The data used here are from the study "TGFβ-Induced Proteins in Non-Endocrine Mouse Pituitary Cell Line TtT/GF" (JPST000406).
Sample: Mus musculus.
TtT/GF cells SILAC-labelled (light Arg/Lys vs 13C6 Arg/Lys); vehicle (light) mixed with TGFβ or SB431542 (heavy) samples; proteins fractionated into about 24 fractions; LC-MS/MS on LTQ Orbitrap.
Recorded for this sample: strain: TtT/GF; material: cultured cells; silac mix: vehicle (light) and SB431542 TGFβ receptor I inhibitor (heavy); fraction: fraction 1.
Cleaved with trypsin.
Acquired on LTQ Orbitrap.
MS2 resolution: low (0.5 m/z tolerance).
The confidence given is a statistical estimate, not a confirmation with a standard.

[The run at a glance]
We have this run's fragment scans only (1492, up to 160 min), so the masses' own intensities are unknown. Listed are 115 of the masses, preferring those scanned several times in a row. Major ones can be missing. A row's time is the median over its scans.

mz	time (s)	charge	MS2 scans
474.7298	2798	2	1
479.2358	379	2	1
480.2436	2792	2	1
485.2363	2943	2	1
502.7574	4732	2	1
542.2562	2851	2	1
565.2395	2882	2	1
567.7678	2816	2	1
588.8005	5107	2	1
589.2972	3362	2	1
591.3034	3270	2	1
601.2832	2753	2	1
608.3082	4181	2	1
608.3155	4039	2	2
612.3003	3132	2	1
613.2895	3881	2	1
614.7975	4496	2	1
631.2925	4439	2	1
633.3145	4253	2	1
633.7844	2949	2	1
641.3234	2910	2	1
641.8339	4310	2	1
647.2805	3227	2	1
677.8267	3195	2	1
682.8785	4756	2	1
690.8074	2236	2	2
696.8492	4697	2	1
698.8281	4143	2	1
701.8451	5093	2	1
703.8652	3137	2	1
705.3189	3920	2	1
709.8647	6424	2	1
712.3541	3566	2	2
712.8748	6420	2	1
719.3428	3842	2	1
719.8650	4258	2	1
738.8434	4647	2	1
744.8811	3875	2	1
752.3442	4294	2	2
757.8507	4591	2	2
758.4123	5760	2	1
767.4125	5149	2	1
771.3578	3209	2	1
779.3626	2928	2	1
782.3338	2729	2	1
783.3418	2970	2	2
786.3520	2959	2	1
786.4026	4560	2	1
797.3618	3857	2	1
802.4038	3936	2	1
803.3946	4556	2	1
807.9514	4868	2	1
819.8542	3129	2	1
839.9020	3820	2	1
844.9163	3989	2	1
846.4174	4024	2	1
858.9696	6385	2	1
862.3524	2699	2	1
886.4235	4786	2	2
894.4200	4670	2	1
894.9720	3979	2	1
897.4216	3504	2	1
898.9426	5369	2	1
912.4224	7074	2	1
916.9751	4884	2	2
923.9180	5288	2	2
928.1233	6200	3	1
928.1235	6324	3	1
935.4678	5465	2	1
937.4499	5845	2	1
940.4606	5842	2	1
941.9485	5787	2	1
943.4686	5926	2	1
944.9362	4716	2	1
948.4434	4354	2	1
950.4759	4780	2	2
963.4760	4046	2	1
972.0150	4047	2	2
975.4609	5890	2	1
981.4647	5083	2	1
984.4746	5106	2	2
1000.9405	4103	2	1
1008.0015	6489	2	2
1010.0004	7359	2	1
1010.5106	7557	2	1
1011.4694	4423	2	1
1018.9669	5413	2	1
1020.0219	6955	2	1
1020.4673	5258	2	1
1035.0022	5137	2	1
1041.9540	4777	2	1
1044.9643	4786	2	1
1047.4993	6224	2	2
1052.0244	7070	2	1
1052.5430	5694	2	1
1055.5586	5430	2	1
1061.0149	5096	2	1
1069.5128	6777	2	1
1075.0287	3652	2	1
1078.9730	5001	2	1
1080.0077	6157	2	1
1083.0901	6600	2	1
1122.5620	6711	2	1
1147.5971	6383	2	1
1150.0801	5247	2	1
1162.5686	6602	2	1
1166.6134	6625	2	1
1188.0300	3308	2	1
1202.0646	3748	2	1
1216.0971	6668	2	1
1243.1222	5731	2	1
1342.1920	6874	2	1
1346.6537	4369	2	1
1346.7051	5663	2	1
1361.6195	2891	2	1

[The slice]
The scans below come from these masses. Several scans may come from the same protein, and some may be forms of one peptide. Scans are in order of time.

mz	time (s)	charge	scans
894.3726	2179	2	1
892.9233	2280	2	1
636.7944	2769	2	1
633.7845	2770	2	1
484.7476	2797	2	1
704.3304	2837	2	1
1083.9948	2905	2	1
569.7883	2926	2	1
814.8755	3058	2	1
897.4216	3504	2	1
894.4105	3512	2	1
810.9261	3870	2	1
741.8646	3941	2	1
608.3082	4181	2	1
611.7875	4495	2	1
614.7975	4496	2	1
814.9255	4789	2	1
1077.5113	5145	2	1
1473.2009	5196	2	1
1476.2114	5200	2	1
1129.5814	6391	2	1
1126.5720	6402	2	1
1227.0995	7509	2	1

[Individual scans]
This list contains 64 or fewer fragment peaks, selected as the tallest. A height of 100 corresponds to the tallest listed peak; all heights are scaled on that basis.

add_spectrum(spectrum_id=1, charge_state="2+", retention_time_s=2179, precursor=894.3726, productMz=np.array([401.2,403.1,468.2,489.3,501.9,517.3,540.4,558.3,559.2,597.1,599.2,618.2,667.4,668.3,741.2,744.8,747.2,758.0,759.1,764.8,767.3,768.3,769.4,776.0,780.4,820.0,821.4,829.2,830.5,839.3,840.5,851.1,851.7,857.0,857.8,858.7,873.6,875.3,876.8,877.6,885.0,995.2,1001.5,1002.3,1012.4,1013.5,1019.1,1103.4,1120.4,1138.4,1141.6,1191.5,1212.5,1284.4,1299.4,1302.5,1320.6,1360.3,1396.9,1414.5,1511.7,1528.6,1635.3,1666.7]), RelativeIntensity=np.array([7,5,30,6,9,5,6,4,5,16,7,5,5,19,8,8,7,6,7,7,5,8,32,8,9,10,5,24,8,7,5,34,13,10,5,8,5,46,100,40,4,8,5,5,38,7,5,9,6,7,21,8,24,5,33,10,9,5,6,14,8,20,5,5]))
Top candidate: MQNDSAENETAEGEEK(+6) (99%)
Source protein: Caldesmon 1 (Cald1, E9QA15)
Interpreted peaks: 468.2: y4, 489.3: b4, 558.3: b5-H2O, 559.2: b5-NH3, 597.1: y5, 668.3: y6, 759.1: b7-NH3, 764.8: y14++, 769.4: y7, 820.0: y15-H2O++, 829.2: y15++, 1001.5: b9-H2O, 1002.3: b9-NH3, 1012.4: y9, 1013.5: y9 13C, 1103.4: b10-NH3, 1120.4: b10, 1141.6: y10, 1191.5: b11, 1212.5: y11, 1299.4: y12, 1302.5: b12-H2O, 1320.6: b12, 1414.5: y13, 1511.7: y14-NH3, 1528.6: y14

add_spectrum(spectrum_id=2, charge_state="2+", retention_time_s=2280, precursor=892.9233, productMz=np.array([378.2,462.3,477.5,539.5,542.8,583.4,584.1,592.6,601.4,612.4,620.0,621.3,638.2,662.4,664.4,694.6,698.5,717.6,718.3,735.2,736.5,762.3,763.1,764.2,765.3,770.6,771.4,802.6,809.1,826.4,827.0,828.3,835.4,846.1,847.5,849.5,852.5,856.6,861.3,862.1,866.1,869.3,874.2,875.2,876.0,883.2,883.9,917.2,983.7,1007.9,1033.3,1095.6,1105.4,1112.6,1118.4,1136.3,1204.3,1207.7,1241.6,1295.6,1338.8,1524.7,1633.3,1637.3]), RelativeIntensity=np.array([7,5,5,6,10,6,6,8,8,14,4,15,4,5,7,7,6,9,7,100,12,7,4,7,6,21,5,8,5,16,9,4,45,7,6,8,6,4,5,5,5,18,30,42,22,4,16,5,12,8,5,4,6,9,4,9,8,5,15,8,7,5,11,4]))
Top candidate: DEALDEENK(+6)PGGQQDK(+6) (99%)
Source protein: Microtubule-associated protein 1A (Map1a, Q9QYR6)
Interpreted peaks: 378.2: y3-H2O, 612.4: y11-H2O++, 621.3: y11++ or y6-NH3, 638.2: y6, 718.3: y7-NH3, 735.2: y7, 802.6: b7, 826.4: y15-H2O++, 835.4: y15++, 852.5: y8-NH3, 869.3: y8, 883.9: p-H2O++, 983.7: y9, 1033.3: b9-NH3, 1095.6: y10-NH3, 1112.6: y10, 1204.3: b11, 1241.6: y11

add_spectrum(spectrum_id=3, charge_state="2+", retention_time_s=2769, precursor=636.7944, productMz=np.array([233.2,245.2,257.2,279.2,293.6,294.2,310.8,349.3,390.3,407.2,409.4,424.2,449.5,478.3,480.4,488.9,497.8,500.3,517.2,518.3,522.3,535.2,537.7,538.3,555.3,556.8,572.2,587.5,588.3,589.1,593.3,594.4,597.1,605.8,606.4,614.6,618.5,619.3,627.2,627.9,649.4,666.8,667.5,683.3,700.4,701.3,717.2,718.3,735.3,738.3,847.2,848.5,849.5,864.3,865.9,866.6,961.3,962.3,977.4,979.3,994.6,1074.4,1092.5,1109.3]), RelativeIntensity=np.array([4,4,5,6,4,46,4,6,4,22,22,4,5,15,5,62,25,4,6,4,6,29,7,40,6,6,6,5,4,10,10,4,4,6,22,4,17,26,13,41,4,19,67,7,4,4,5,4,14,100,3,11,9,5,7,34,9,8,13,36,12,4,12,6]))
Top candidate: YDQQAEEDLR(+6) (99%)
Source protein: Calponin-3 (Cnn3, Q9DAW9)
Interpreted peaks: 279.2: b2, 294.2: y2, 390.3: b3-NH3, 407.2: b3, 409.4: y3, 488.9: y8-H2O++, 497.8: y8++, 517.2: b4-H2O, 535.2: b4, 538.3: y4, 555.3: y9++, 588.3: b5-H2O, 606.4: b5, 627.9: p-H2O++, 649.4: y5-H2O, 667.5: y5, 717.2: b6-H2O, 735.3: b6, 738.3: y6, 847.2: b7-NH3, 848.5: y7-H2O, 864.3: b7, 866.6: y7, 961.3: b8-H2O, 977.4: y8-NH3, 979.3: b8, 994.6: y8, 1074.4: b9-H2O, 1092.5: b9

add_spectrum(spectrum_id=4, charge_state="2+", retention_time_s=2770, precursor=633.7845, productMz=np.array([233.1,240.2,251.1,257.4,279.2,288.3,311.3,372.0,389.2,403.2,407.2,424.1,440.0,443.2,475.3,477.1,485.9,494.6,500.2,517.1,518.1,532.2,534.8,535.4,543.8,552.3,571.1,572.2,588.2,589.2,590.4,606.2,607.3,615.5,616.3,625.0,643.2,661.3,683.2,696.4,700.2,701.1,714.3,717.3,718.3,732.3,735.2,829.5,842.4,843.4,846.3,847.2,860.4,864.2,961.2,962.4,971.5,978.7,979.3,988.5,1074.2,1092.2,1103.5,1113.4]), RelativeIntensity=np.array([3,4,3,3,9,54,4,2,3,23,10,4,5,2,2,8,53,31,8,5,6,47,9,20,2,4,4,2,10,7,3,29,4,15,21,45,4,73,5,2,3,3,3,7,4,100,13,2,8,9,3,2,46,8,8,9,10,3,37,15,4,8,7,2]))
Compared with scan 3, the neutral mass is about 6.02 Da lighter. The peaks in common include scan 3's b2, b3, b4, b5, b6, b7, b8 and b9. Shifted by that mass: that scan's y2 to 288.3, y3 to 403.2, y4 to 532.2, y5 to 661.3, y6 to 732.3.
Top candidate: YDQQAEEDLR (99%)
Source protein: Calponin-3 (Cnn3, Q9DAW9)
Interpreted peaks: 251.1: a2, 279.2: b2, 288.3: y2, 389.2: b3-H2O, 403.2: y3, 407.2: b3, 485.9: y8-H2O++, 494.6: y8++, 517.1: b4-H2O, 518.1: b4-NH3, 532.2: y4, 535.4: b4, 552.3: y9++, 588.2: b5-H2O, 606.2: b5, 607.3: b5 13C, 625.0: p-H2O++, 643.2: y5-H2O, 661.3: y5, 714.3: y6-H2O, 717.3: b6-H2O, 732.3: y6, 735.2: b6, 842.4: y7-H2O, 843.4: y7-NH3, 846.3: b7-H2O, 860.4: y7, 864.2: b7, 961.2: b8-H2O, 962.4: b8-NH3, 971.5: y8-NH3, 979.3: b8, 988.5: y8, 1092.2: b9, 1103.5: y9

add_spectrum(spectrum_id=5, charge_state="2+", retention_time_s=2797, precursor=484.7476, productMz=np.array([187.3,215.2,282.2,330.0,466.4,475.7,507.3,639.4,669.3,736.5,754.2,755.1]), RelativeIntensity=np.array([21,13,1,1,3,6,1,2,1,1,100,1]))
Top candidate: TIDDLEEK(+6) (80%)
Source protein: Tropomyosin alpha-4 chain (Tpm4, Q6IRU2), if the peptide is right
Interpreted peaks: 187.3: a2, 215.2: b2, 282.2: y2, 475.7: p-H2O++, 507.3: y4-NH3, 639.4: y5, 669.3: b6-H2O, 754.2: y6, 755.1: y6 13C

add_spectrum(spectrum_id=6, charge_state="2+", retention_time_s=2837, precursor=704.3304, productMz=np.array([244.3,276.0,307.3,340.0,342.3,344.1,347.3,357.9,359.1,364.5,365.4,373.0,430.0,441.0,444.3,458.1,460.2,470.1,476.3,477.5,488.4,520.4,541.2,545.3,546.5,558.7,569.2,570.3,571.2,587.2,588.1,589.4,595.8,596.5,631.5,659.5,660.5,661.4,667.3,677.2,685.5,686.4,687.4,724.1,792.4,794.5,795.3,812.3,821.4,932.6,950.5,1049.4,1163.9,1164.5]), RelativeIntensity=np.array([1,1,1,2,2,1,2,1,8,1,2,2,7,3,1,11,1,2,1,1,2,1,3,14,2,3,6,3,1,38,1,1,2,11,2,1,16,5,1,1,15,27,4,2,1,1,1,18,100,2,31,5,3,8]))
Top candidate: DQDVEPGAPSMGAK(+6) (99%)
Source protein: Bifunctional glutamate/proline--tRNA ligase (Eprs1, Q8CGC7)
Interpreted peaks: 359.1: b3, 441.0: b4-NH3, 458.1: b4, 569.2: b5-H2O, 570.3: b5-H2O 13C, 587.2: b5, 588.1: b5 13C, 596.5: y6, 812.3: b8, 821.4: y9, 932.6: y10-H2O, 950.5: y10, 1049.4: y11, 1164.5: y12

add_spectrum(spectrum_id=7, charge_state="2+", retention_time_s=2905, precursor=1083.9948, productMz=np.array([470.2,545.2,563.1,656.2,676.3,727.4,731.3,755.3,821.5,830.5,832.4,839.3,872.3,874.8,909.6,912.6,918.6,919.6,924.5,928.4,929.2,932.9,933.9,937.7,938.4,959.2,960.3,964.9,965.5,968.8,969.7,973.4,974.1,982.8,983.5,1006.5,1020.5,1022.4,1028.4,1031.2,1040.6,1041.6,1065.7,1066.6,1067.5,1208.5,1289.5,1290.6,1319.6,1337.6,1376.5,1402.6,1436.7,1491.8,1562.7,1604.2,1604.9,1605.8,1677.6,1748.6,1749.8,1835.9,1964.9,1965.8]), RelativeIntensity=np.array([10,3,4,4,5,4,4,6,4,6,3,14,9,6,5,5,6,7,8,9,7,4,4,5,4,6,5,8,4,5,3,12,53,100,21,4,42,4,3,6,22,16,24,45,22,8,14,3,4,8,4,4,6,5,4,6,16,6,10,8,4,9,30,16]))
Top candidate: VSDC(cam)TPAVEK(+6)PVSDADASEPS (99%)
Source protein: Golgi reassembly-stacking protein 2 (Gorasp2, Q99JX3)
Interpreted peaks: 545.2: b5-H2O, 563.1: b5, 676.3: y7, 731.3: b7, 839.3: b16++, 974.1: b19-H2O++, 982.8: b19++, 1208.5: y12, 1289.5: b12, 1290.6: b12 13C, 1319.6: y13-H2O, 1337.6: y13, 1376.5: b13, 1436.7: y14, 1491.8: b14, 1562.7: b15, 1604.9: y16, 1605.8: y16 13C, 1677.6: b16, 1748.6: b17, 1749.8: b17 13C, 1835.9: b18, 1964.9: b19, 1965.8: b19 13C

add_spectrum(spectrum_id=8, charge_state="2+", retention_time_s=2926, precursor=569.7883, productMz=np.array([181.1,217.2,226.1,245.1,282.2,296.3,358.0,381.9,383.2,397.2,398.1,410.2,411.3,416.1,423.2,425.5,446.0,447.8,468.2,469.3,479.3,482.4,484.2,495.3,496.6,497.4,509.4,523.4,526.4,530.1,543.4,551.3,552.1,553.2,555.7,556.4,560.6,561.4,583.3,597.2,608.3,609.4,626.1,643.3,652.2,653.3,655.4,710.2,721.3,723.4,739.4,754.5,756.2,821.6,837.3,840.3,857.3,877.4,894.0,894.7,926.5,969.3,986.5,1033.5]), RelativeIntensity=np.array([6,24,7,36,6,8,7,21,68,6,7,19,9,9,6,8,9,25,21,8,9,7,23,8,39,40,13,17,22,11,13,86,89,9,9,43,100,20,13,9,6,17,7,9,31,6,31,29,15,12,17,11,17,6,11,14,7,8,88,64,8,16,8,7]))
Top candidate: DEGNNLLTEK(+6) (99%)
Source protein: SPARC (Sparc, P07214)
Interpreted peaks: 217.2: a2, 245.1: b2, 282.2: y2, 296.3: y5-H2O++, 383.2: y3, 398.1: b4-H2O, 416.1: b4, 447.8: y8++, 479.3: y4-NH3, 496.6: y4, 530.1: b5, 560.6: p-H2O++, 609.4: y5, 626.1: b6-NH3, 643.3: b6, 723.4: y6, 739.4: b7-NH3, 756.2: b7, 837.3: y7, 840.3: b8-NH3, 857.3: b8, 894.7: y8, 969.3: b9-NH3, 986.5: b9

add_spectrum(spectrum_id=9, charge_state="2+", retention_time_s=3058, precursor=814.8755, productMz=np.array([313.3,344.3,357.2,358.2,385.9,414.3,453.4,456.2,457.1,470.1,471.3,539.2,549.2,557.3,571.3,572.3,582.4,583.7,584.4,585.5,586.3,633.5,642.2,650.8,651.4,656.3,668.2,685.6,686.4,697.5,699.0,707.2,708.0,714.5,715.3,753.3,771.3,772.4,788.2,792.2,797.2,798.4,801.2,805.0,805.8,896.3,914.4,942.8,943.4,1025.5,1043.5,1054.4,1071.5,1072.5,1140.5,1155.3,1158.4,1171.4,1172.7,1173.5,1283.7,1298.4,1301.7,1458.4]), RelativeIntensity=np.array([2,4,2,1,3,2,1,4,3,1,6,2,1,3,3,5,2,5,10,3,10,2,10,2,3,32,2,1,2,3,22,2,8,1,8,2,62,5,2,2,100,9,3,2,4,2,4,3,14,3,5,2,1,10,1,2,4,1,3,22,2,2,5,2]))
Top candidate: VDIQTEDLEDGTC(cam)K(+6) (99%)
Source protein: Filamin-B (Flnb, Q80X90)
Interpreted peaks: 414.3: y3, 456.2: b4, 471.3: y4, 557.3: b5, 586.3: y5, 642.2: y11-H2O++, 651.4: y11++, 686.4: b6, 699.0: y12-H2O++, 708.0: y12++, 715.3: y6, 914.4: b8, 943.4: y8, 1025.5: b9-H2O, 1043.5: b9, 1072.5: y9, 1173.5: y10, 1283.7: y11-H2O, 1301.7: y11

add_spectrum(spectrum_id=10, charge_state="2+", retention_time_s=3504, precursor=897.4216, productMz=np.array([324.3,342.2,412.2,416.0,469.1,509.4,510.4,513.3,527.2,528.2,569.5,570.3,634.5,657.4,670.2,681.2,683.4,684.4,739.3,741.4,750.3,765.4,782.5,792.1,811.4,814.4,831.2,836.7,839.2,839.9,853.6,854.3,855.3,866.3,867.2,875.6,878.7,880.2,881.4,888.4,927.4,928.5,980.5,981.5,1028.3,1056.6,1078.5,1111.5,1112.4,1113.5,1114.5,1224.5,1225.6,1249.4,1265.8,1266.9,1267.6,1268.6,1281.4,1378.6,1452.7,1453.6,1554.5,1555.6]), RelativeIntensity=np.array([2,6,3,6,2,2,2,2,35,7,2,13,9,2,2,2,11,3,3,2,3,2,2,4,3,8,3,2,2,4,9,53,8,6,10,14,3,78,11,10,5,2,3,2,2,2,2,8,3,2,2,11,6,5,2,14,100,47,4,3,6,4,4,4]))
Top candidate: DPEGQPGGELMLGGTDSK(+6) (99%)
Source protein: Cathepsin D (Ctsd, P18242)
Interpreted peaks: 342.2: b3, 513.3: y5, 527.2: b5, 528.2: b5 13C, 570.3: y6, 634.5: y13++, 681.2: b7, 683.4: y7, 684.4: y7 13C, 814.4: y8, 839.9: y17++, 867.2: b9, 888.4: p-H2O++, 927.4: y9, 928.5: y9 13C, 980.5: b10, 1056.6: y10, 1111.5: b11, 1112.4: b11 13C, 1224.5: b12, 1225.6: b12 13C, 1267.6: y13, 1268.6: y13 13C, 1281.4: b13, 1378.6: y14-NH3, 1452.7: y15, 1453.6: y15 13C, 1554.5: b16, 1555.6: b16 13C

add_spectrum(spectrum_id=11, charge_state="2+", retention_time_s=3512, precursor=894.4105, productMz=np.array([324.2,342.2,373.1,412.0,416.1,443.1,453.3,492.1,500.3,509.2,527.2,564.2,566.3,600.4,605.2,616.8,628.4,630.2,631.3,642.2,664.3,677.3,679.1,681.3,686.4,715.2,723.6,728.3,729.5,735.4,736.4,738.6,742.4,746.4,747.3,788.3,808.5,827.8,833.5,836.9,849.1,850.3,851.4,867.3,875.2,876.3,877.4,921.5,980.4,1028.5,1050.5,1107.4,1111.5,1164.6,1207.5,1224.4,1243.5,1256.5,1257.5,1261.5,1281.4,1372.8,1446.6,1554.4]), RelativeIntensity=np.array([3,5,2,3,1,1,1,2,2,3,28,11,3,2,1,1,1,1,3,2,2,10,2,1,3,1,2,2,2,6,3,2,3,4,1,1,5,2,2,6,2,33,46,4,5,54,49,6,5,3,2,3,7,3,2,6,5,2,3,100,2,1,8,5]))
Relative to scan 10, the neutral mass is about 6.02 Da lighter. Recurring here: that scan's b3, b5, b9, b10, b11, b12 and b13. Moved by the same mass: scan 10's y6 to 564.2, y7 to 677.3, y8 to 808.5, y9 to 921.5, y10 to 1050.5.
Top candidate: DPEGQPGGELMLGGTDSK (99%)
Source protein: Cathepsin D (Ctsd, P18242)
Interpreted peaks: 324.2: b3-H2O, 342.2: b3, 509.2: b5-H2O, 527.2: b5, 564.2: y6, 631.3: y13++, 677.3: y7, 808.5: y8, 836.9: y17++, 849.1: b9-H2O, 850.3: b9-NH3, 867.3: b9, 921.5: y9, 980.4: b10, 1050.5: y10, 1107.4: y11, 1111.5: b11, 1164.6: y12, 1224.4: b12, 1243.5: y13-H2O, 1261.5: y13, 1281.4: b13, 1446.6: y15

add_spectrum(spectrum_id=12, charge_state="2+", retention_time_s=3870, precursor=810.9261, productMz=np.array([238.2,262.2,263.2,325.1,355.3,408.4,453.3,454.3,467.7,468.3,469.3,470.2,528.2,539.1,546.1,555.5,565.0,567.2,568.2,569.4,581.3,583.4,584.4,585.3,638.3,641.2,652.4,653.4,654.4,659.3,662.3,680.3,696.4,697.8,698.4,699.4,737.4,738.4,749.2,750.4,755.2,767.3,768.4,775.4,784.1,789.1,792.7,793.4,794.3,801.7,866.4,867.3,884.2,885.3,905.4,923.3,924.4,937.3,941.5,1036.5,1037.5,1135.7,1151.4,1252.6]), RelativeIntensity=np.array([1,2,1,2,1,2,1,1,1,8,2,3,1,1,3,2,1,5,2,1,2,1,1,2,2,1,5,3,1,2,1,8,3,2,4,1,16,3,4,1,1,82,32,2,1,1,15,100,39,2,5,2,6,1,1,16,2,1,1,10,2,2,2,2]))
Top candidate: EIDQVLGEGPITSEK(+6) (99%)
Source protein: Cytochrome P450 20A1 (Cyp20a1, Q8BKE6)
Interpreted peaks: 468.3: b4-H2O, 469.3: b4-H2O 13C, 470.2: y4, 567.2: b5-H2O, 680.3: y6 or b6-H2O, 698.4: b6, 699.4: b6 13C, 737.4: y7 or b7-H2O, 884.2: b8, 885.3: b8 13C, 923.3: y9 or b9-H2O, 1036.5: y10, 1037.5: y10 13C

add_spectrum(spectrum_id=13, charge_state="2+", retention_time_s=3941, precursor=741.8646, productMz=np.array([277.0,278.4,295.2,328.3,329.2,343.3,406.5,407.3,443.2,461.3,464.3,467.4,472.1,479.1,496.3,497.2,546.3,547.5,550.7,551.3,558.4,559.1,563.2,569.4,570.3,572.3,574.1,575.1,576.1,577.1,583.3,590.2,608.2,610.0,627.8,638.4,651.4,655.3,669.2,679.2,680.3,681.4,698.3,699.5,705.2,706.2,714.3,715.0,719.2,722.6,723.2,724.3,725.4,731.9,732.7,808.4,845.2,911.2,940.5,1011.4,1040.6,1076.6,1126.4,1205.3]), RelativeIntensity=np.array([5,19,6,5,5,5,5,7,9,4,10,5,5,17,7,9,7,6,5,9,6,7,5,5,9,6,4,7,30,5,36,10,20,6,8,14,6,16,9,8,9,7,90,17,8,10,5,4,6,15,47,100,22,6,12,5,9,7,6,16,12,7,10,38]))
Top candidate: DITLEC(cam)ISSGEPR(+6) (99%)
Source protein: Basement membrane-specific heparan sulfate proteoglycan core protein (Hspg2, Q05793)
Interpreted peaks: 278.4: y2, 407.3: y3, 443.2: b4, 464.3: y4, 551.3: y5, 572.3: b5, 627.8: y11++, 638.4: y6, 714.3: b6-H2O, 732.7: p-H2O++, 845.2: b7, 1040.6: y9, 1076.6: b10, 1205.3: b11

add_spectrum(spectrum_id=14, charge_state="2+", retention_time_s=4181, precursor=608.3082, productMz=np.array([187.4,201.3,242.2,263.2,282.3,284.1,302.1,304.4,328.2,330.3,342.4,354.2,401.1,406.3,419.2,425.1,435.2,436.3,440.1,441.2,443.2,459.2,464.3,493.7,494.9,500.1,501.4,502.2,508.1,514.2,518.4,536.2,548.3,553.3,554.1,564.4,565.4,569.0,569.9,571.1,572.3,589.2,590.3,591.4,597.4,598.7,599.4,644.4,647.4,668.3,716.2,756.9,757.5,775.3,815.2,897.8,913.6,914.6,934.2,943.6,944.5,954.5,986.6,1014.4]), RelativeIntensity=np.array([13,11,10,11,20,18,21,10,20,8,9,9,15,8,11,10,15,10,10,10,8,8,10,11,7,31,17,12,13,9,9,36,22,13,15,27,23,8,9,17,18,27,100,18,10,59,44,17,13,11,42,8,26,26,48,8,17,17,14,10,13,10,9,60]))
Top candidate: DWVVVDYGTR(+6) (98%)
Source protein: Alpha-mannosidase 2 (Man2a1, P27046)
Interpreted peaks: 282.3: y2, 284.1: b2-H2O, 302.1: b2, 401.1: b3, 500.1: b4, 716.2: y6, 815.2: y7

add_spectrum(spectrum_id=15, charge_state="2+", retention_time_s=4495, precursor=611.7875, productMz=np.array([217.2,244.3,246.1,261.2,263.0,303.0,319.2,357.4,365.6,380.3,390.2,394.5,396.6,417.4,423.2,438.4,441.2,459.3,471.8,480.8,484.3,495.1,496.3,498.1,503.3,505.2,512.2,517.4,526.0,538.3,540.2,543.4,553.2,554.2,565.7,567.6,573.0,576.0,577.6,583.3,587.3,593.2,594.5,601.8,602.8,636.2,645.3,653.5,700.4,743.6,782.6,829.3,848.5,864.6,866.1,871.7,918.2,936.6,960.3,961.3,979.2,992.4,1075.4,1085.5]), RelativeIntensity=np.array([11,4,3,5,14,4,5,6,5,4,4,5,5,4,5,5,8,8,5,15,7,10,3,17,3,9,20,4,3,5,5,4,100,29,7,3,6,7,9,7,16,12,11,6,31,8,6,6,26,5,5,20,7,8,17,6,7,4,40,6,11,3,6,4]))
Top candidate: FDMELDDLPK (99%)
Source protein: Mitogen-activated protein kinase 3 (Mapk3, Q63844) (or a close relative)
Interpreted peaks: 263.0: b2, 480.8: y8++, 495.1: a4, 505.2: b4-H2O, 587.3: y5, 602.8: p-H2O++, 636.2: b5, 700.4: y6, 829.3: y7, 866.1: b7, 960.3: y8, 979.2: b8, 1075.4: y9

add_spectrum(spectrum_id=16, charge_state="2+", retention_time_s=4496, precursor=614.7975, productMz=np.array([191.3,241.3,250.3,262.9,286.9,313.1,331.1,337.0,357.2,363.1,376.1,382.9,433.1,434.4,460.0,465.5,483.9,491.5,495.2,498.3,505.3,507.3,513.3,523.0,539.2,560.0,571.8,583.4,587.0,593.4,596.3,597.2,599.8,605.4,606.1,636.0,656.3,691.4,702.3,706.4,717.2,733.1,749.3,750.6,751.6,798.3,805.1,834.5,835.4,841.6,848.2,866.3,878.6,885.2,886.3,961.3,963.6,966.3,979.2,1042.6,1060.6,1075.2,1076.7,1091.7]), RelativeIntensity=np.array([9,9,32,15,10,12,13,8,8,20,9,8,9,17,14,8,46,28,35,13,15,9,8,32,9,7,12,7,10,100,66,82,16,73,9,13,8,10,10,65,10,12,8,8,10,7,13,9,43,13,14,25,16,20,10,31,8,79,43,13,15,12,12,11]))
Against scan 15, this peptide measures about 6.02 Da heavier. Recurring here: scan 15's b2, b5, b7 and b8. Moved by the same mass, divided by the ion's charge: that scan's y5 to 593.4, y6 to 706.4, y7 to 835.4, y8 to 966.3, y8++ to 483.9.
Top candidate: FDMELDDLPK(+6) (99%)
Source protein: Mitogen-activated protein kinase 3 (Mapk3, Q63844) (or a close relative)
Interpreted peaks: 250.3: y2, 262.9: b2, 363.1: y3, 376.1: b3-H2O, 483.9: y8++, 495.2: a4, 523.0: b4, 593.4: y5, 605.4: p-H2O++, 636.0: b5, 706.4: y6, 733.1: b6-H2O, 835.4: y7, 848.2: b7-H2O, 866.3: b7, 961.3: b8-H2O, 966.3: y8, 979.2: b8

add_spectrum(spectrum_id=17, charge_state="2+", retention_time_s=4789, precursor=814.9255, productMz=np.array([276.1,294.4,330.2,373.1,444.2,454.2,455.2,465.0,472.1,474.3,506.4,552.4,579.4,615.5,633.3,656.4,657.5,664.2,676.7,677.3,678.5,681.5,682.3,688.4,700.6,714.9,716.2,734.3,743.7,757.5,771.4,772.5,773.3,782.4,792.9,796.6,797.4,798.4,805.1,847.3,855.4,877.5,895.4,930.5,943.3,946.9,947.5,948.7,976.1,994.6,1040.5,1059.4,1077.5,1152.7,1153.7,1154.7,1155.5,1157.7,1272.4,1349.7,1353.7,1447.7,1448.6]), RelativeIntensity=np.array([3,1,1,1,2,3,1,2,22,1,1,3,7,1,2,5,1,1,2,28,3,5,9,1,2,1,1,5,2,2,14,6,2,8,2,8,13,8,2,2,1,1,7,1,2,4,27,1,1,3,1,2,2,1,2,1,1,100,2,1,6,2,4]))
Top candidate: DC(cam)PVPLPGDGDLLVR(+6) (99%)
Source protein: Prostaglandin reductase-3 (Ptgr3, Q8BGC4)
Interpreted peaks: 276.1: b2, 454.2: b4-H2O, 455.2: b4-H2O 13C, 472.1: b4, 506.4: y4, 579.4: y11++, 677.3: y13++, 678.5: y6, 682.3: b6, 757.5: y14++, 947.5: y9, 948.7: y9 13C, 1157.7: y11, 1353.7: y13, 1448.6: b14

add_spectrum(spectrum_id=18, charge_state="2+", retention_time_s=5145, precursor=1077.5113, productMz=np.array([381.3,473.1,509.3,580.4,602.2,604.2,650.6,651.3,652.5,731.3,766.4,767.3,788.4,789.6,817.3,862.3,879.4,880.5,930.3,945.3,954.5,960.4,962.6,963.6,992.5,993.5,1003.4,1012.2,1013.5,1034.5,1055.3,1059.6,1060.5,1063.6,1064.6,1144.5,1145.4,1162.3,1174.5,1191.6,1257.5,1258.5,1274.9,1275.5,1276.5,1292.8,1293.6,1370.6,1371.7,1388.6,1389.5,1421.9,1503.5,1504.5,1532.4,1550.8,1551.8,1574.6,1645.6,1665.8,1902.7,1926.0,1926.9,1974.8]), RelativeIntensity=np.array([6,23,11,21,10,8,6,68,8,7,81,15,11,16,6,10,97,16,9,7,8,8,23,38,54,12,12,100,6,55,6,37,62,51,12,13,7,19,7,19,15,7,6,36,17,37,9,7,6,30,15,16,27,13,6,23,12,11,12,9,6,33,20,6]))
Top candidate: MPPYDEETQAIIDAAQEAR(+6) (99%)
Source protein: Glucosidase 2 subunit beta (Prkcsh, O08795)
Interpreted peaks: 381.3: y3, 509.3: y4, 580.4: y5, 604.2: b5, 651.3: y6, 652.5: y6 13C, 766.4: y7, 767.3: y7 13C, 862.3: b7, 879.4: y8, 880.5: y8 13C, 945.3: b8-H2O, 954.5: y17-H2O++, 963.6: y17++, 992.5: y9, 993.5: y9 13C, 1012.2: y18++, 1063.6: y10, 1064.6: y10 13C, 1144.5: b10-H2O, 1162.3: b10, 1174.5: y11-NH3, 1191.6: y11, 1257.5: b11-H2O, 1274.9: y12-H2O, 1275.5: b11, 1276.5: b11 13C, 1292.8: y12, 1293.6: y12 13C, 1370.6: b12-H2O, 1388.6: b12, 1389.5: b12 13C, 1421.9: y13, 1503.5: b13, 1504.5: b13 13C, 1550.8: y14, 1551.8: y14 13C, 1574.6: b14, 1645.6: b15, 1665.8: y15, 1902.7: b17, 1926.0: y17, 1926.9: y17 13C

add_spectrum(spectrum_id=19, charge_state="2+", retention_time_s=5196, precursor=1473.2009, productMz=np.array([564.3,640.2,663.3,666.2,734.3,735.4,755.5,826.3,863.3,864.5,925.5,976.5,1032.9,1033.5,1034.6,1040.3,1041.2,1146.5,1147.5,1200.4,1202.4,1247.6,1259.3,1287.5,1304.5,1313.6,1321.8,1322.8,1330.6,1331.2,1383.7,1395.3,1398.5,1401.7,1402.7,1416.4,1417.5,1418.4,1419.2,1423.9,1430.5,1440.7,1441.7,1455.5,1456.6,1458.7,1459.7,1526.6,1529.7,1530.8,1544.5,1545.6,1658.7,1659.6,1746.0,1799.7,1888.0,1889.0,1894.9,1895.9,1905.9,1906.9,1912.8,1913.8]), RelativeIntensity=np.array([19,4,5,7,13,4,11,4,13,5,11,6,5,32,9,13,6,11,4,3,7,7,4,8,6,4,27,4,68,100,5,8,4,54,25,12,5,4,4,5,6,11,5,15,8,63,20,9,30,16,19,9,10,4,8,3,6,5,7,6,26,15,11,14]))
Top candidate: VGEPGILC(cam)VDC(cam)SEAGPGTLGLEAVSDSGAK (99%)
Source protein: Filamin-B (Flnb, Q80X90)
Interpreted peaks: 564.3: y6, 663.3: y7, 666.2: b7, 734.3: y8, 735.4: y8 13C, 826.3: b8, 863.3: y9, 864.5: y9 13C, 925.5: b9, 976.5: y10, 1033.5: y11, 1034.6: y11 13C, 1040.3: b10, 1041.2: b10 13C, 1146.5: y12, 1147.5: y12 13C, 1200.4: b11, 1247.6: y13, 1287.5: b12, 1304.5: y14, 1330.6: y27++, 1383.7: y15-H2O, 1395.3: y28++, 1398.5: b13-H2O, 1401.7: y15, 1402.7: y15 13C, 1416.4: b13, 1417.5: b13 13C, 1440.7: y16-H2O, 1458.7: y16, 1459.7: y16 13C, 1526.6: b15-H2O, 1529.7: y17, 1530.8: y17 13C, 1544.5: b15, 1545.6: b15 13C, 1658.7: y18, 1659.6: y18 13C, 1746.0: y19, 1799.7: b18, 1894.9: b19-H2O, 1895.9: b19-H2O 13C, 1905.9: y20, 1906.9: y20 13C, 1912.8: b19, 1913.8: b19 13C

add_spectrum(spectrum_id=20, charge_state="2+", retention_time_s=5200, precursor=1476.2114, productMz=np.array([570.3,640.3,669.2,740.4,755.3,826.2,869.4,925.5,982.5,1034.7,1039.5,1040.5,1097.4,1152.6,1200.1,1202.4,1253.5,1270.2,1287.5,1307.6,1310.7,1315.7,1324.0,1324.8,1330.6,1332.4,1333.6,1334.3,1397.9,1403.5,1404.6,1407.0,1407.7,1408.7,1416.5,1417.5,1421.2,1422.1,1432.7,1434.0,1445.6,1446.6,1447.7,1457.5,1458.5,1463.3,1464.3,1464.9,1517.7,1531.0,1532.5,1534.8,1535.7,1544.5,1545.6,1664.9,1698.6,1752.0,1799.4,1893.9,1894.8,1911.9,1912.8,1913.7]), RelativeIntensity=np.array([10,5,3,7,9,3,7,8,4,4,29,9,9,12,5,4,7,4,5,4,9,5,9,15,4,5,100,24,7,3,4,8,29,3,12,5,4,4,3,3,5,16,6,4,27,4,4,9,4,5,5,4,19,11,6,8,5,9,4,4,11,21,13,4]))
Compared with scan 19, the neutral mass is about 6.02 Da heavier. The peaks in common include that scan's b9, b10, b12 and b13. Moved by the same mass: that scan's y6 to 570.3, y7 to 669.2, y8 to 740.4, y9 to 869.4, y10 to 982.5.
Top candidate: VGEPGILC(cam)VDC(cam)SEAGPGTLGLEAVSDSGAK(+6) (99%)
Source protein: Filamin-B (Flnb, Q80X90)
Interpreted peaks: 570.3: y6, 669.2: y7, 740.4: y8, 869.4: y9, 925.5: b9, 982.5: y10, 1039.5: y11, 1040.5: b10, 1152.6: y12, 1200.1: y24++, 1287.5: b12, 1310.7: y14, 1324.8: y27-H2O++, 1333.6: y27++, 1407.7: y15, 1408.7: y15 13C, 1416.5: b13, 1417.5: b13 13C, 1464.9: y16, 1517.7: y17-H2O, 1535.7: y17, 1664.9: y18, 1698.6: b17, 1752.0: y19, 1893.9: y20-H2O, 1894.8: b19-H2O, 1911.9: y20

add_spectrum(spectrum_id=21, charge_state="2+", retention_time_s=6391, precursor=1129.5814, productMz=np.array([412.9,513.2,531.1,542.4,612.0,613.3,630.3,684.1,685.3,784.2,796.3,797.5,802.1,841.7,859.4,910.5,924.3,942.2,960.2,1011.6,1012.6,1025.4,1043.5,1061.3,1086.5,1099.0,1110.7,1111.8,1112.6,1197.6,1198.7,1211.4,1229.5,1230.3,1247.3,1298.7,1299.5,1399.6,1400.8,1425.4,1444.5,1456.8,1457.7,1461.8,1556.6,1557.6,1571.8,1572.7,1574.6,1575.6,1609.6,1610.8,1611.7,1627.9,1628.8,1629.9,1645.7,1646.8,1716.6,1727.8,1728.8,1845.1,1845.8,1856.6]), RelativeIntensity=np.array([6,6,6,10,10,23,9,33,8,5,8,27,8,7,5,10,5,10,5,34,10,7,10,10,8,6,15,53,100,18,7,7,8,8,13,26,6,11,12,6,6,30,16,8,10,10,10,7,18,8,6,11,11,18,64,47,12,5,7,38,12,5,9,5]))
Top candidate: SQDAEVGDGTTSVTLLAAEFLK(+6) (99%)
Source protein: T-complex protein 1 subunit eta (Cct7, P80313)
Interpreted peaks: 513.2: b5-H2O, 531.1: b5, 542.4: y4, 612.0: b6-H2O, 613.3: y5, 630.3: b6, 684.1: y6, 685.3: y6 13C, 784.2: b8-H2O, 797.5: y7, 802.1: b8, 859.4: b9, 910.5: y8, 942.2: b10-H2O, 960.2: b10, 1011.6: y9, 1012.6: y9 13C, 1061.3: b11, 1086.5: y21++, 1110.7: y10, 1197.6: y11, 1198.7: y11 13C, 1229.5: b13-H2O, 1247.3: b13, 1298.7: y12, 1399.6: y13, 1444.5: b15-NH3, 1456.8: y14, 1457.7: y14 13C, 1556.6: b16-H2O, 1557.6: b16-NH3, 1571.8: y15, 1572.7: y15 13C, 1574.6: b16, 1575.6: b16 13C, 1610.8: y16-H2O, 1611.7: y16-H2O 13C, 1628.8: y16, 1629.9: y16 13C, 1645.7: b17, 1646.8: b17 13C, 1716.6: b18, 1727.8: y17, 1728.8: y17 13C, 1845.8: b19

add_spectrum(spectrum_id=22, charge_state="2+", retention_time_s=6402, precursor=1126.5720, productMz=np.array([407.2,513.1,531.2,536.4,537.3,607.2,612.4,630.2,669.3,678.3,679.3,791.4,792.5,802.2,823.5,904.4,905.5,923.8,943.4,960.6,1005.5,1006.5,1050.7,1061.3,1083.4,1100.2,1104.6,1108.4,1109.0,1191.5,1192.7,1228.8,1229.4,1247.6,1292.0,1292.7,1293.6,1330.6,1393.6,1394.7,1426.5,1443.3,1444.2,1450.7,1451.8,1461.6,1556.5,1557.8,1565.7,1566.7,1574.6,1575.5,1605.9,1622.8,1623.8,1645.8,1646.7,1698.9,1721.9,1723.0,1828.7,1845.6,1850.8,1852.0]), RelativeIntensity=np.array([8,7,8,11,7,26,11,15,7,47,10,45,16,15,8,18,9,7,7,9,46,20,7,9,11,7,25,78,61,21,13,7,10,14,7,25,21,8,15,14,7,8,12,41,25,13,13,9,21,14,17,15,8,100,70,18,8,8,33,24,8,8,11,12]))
Relative to scan 21, the neutral mass is about 6.02 Da lighter. Recurring here: that scan's b5, b6, b8, b11, b16 and b17. Moved by the same mass: scan 21's y4 to 536.4, y5 to 607.2, y6 to 678.3, y7 to 791.4, y8 to 904.4.
Top candidate: SQDAEVGDGTTSVTLLAAEFLK (99%)
Source protein: T-complex protein 1 subunit eta (Cct7, P80313)
Interpreted peaks: 407.2: y3, 513.1: b5-H2O, 531.2: b5, 536.4: y4, 607.2: y5, 630.2: b6, 669.3: b7-H2O, 678.3: y6, 679.3: y6 13C, 791.4: y7, 792.5: y7 13C, 802.2: b8, 904.4: y8, 905.5: y8 13C, 943.4: b10-NH3, 1005.5: y9, 1006.5: y9 13C, 1061.3: b11, 1104.6: y10, 1191.5: y11, 1192.7: y11 13C, 1229.4: b13-H2O, 1292.7: y12, 1293.6: y12 13C, 1330.6: b14-H2O, 1393.6: y13, 1394.7: y13 13C, 1450.7: y14, 1451.8: y14 13C, 1461.6: b15, 1565.7: y15, 1566.7: y15 13C, 1574.6: b16, 1575.5: b16 13C, 1622.8: y16, 1623.8: y16 13C, 1645.8: b17, 1646.7: b17 13C, 1698.9: b18-H2O, 1721.9: y17, 1723.0: y17 13C, 1828.7: b19-NH3, 1850.8: y18

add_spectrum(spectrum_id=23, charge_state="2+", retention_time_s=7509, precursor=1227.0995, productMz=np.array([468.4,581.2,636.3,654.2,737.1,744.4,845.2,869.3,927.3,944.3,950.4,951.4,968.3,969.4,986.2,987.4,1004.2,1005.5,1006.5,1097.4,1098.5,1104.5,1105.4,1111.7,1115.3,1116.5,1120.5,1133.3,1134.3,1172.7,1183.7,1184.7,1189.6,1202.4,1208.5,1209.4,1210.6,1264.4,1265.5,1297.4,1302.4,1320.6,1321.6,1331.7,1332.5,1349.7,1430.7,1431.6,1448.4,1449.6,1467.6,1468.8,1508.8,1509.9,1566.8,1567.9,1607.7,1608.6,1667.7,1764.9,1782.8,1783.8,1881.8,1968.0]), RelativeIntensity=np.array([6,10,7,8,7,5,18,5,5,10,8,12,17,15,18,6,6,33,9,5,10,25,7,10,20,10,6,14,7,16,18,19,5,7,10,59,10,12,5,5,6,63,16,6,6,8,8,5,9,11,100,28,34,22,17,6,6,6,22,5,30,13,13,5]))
Top candidate: VNAEGTVDTVFSEVC(cam)TYLDSLK(+6) (99%)
Source protein: Adenylate kinase isoenzyme 1 (Ak1, Q9R0Y5)
Interpreted peaks: 468.4: y4, 581.2: y5, 654.2: b7-NH3, 744.4: y6, 845.2: y7, 869.3: b9-H2O, 968.3: b10-H2O, 986.2: b10, 1005.5: y8, 1006.5: y8 13C, 1104.5: y9, 1111.7: y20-H2O++, 1115.3: b11-H2O, 1120.5: y20++, 1133.3: b11, 1134.3: b11 13C, 1202.4: b12-H2O, 1302.4: y11-H2O, 1320.6: y11, 1321.6: y11 13C, 1331.7: b13-H2O, 1349.7: b13, 1430.7: b14-H2O, 1448.4: b14, 1449.6: y12-H2O, 1467.6: y12, 1468.8: y12 13C, 1566.8: y13, 1567.9: y13 13C, 1608.6: b15, 1667.7: y14, 1764.9: y15-H2O, 1782.8: y15, 1783.8: y15 13C, 1881.8: y16, 1968.0: b18-H2O

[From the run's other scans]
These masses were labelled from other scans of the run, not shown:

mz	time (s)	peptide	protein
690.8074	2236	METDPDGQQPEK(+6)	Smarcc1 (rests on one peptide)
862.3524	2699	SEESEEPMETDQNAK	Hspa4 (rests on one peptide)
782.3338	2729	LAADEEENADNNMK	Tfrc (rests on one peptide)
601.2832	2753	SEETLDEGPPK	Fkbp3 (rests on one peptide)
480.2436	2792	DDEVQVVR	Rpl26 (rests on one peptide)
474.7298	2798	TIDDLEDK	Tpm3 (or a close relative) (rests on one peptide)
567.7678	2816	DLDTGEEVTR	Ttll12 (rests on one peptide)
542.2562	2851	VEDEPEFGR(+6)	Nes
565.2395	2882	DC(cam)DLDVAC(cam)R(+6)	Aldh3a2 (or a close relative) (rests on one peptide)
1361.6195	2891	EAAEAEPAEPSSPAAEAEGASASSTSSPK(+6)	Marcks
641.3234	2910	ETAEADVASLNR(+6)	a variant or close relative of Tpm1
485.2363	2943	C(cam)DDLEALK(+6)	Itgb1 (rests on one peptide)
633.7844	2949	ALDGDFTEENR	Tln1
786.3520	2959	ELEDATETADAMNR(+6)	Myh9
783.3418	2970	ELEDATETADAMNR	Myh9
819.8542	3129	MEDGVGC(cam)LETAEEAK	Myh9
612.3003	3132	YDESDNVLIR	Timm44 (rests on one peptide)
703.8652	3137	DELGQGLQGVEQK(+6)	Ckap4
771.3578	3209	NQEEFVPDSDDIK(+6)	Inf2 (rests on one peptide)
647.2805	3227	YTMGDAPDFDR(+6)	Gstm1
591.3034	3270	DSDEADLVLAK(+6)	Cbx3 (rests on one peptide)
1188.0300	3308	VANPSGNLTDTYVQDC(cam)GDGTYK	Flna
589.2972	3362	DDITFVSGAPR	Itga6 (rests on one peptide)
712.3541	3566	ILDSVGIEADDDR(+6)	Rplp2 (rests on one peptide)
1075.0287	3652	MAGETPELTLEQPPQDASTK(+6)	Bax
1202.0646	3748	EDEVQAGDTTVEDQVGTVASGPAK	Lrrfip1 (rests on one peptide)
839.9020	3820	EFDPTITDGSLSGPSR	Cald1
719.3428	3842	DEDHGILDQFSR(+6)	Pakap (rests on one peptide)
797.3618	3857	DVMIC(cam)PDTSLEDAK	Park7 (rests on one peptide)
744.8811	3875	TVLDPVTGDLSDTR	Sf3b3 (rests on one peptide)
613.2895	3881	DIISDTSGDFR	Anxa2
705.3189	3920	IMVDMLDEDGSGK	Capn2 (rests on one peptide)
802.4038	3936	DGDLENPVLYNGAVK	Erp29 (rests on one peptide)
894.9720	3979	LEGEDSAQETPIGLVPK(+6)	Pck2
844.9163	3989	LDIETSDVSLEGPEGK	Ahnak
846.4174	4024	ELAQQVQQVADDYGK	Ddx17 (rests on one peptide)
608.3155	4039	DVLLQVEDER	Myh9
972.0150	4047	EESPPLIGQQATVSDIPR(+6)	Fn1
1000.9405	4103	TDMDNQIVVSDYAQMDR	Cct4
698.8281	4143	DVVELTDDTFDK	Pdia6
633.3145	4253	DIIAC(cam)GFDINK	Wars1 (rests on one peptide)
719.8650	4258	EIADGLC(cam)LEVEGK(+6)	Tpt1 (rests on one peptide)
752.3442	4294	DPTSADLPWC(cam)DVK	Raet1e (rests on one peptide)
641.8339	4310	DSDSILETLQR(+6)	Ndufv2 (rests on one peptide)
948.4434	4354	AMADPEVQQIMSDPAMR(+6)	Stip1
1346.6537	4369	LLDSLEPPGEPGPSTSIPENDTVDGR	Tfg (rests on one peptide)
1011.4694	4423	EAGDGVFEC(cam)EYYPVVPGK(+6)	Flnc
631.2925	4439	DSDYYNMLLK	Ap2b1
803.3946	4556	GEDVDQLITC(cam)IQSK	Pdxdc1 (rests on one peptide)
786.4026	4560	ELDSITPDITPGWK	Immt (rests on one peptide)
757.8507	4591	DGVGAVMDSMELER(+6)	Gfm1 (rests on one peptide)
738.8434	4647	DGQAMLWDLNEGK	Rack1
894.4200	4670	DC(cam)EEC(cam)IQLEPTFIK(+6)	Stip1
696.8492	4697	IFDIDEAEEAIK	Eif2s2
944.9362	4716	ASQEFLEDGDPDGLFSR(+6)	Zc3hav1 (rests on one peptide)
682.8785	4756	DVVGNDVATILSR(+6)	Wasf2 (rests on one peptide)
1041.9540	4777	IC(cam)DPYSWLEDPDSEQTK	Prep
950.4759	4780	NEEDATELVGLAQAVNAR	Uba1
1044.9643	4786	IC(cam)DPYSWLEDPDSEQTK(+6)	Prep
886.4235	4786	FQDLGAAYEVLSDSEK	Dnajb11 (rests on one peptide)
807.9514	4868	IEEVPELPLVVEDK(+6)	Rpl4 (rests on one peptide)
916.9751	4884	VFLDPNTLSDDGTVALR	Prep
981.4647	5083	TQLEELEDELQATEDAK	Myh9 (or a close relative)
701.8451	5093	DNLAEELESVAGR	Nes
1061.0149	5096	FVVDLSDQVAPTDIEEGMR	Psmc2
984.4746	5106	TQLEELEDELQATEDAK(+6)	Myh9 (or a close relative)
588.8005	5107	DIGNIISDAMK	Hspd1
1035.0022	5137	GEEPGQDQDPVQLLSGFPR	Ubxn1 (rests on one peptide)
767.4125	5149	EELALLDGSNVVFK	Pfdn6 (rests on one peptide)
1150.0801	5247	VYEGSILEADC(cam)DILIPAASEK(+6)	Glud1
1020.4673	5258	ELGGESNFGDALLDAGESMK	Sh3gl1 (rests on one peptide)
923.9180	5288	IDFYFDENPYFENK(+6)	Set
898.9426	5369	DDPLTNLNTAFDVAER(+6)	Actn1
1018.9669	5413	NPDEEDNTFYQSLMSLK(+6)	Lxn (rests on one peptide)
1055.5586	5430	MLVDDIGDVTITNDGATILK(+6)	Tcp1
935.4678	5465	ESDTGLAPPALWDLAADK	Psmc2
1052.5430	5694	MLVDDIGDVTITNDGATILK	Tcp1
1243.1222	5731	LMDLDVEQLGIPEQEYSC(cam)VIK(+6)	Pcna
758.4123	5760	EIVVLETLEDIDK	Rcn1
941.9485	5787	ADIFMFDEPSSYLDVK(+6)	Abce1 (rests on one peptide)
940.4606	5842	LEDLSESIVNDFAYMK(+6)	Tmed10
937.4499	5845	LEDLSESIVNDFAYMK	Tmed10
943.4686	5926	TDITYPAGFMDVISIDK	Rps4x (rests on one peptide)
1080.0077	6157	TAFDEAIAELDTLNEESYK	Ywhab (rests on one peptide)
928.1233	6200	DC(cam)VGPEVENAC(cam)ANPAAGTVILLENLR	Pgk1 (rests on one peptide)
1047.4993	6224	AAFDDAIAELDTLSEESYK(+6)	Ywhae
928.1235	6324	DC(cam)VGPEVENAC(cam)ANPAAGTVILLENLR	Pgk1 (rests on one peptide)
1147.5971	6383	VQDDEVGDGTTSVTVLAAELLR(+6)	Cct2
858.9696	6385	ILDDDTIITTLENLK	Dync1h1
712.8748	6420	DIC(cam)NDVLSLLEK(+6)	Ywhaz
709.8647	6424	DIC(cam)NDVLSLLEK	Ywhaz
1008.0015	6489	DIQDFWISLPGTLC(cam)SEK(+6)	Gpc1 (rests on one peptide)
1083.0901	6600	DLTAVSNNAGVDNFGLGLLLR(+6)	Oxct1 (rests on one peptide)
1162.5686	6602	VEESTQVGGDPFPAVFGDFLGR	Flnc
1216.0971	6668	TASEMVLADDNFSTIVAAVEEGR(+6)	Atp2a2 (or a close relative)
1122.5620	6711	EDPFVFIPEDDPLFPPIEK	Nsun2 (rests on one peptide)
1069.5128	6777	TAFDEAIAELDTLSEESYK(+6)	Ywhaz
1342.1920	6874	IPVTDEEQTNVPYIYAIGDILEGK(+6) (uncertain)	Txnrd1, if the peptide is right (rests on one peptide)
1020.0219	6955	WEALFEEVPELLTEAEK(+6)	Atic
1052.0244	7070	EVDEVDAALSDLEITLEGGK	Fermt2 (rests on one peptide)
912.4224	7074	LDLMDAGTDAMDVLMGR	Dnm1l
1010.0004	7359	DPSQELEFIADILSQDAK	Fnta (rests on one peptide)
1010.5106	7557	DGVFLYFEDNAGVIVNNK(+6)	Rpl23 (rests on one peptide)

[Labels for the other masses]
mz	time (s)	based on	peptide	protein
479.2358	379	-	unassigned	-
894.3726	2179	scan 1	MQNDSAENETAEGEEK(+6)	Cald1
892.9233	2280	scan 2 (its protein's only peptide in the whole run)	DEALDEENK(+6)PGGQQDK(+6)	Map1a (rests on one peptide)
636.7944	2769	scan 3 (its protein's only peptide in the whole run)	YDQQAEEDLR(+6)	Cnn3 (rests on one peptide)
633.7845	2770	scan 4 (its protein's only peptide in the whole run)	YDQQAEEDLR	Cnn3 (rests on one peptide)
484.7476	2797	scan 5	TIDDLEEK(+6) (uncertain)	Tpm4, if the peptide is right
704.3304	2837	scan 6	DQDVEPGAPSMGAK(+6)	Eprs1
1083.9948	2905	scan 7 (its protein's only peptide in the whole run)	VSDC(cam)TPAVEK(+6)PVSDADASEPS	Gorasp2 (rests on one peptide)
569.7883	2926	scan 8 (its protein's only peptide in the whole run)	DEGNNLLTEK(+6)	Sparc (rests on one peptide)
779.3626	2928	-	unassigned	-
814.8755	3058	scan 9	VDIQTEDLEDGTC(cam)K(+6)	Flnb
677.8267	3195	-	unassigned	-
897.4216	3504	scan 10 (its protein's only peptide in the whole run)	DPEGQPGGELMLGGTDSK(+6)	Ctsd (rests on one peptide)
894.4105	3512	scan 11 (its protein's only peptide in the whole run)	DPEGQPGGELMLGGTDSK	Ctsd (rests on one peptide)
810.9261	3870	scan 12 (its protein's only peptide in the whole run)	EIDQVLGEGPITSEK(+6)	Cyp20a1 (rests on one peptide)
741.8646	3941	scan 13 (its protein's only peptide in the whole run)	DITLEC(cam)ISSGEPR(+6)	Hspg2 (rests on one peptide)
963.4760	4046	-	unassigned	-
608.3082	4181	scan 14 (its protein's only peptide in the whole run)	DWVVVDYGTR(+6)	Man2a1 (rests on one peptide)
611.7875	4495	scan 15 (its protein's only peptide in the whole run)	FDMELDDLPK	Mapk3 (or a close relative) (rests on one peptide)
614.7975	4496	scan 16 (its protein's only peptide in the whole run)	FDMELDDLPK(+6)	Mapk3 (or a close relative) (rests on one peptide)
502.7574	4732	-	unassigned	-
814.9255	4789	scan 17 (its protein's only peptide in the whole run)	DC(cam)PVPLPGDGDLLVR(+6)	Ptgr3 (rests on one peptide)
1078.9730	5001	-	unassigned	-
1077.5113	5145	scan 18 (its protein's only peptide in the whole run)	MPPYDEETQAIIDAAQEAR(+6)	Prkcsh (rests on one peptide)
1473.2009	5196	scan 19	VGEPGILC(cam)VDC(cam)SEAGPGTLGLEAVSDSGAK	Flnb
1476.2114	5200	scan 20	VGEPGILC(cam)VDC(cam)SEAGPGTLGLEAVSDSGAK(+6)	Flnb
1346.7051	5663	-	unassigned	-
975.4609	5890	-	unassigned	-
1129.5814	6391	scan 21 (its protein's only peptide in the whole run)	SQDAEVGDGTTSVTLLAAEFLK(+6)	Cct7 (rests on one peptide)
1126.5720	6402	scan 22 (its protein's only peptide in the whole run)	SQDAEVGDGTTSVTLLAAEFLK	Cct7 (rests on one peptide)
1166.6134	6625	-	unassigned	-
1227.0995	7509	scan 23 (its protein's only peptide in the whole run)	VNAEGTVDTVFSEVC(cam)TYLDSLK(+6)	Ak1 (rests on one peptide)

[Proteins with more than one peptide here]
- Scans 9, 19 and 20: 2 peptides of Filamin-B (Flnb, Q80X90). These scans cover residues 1148-1177 and 2045-2058 of its 2602 residues.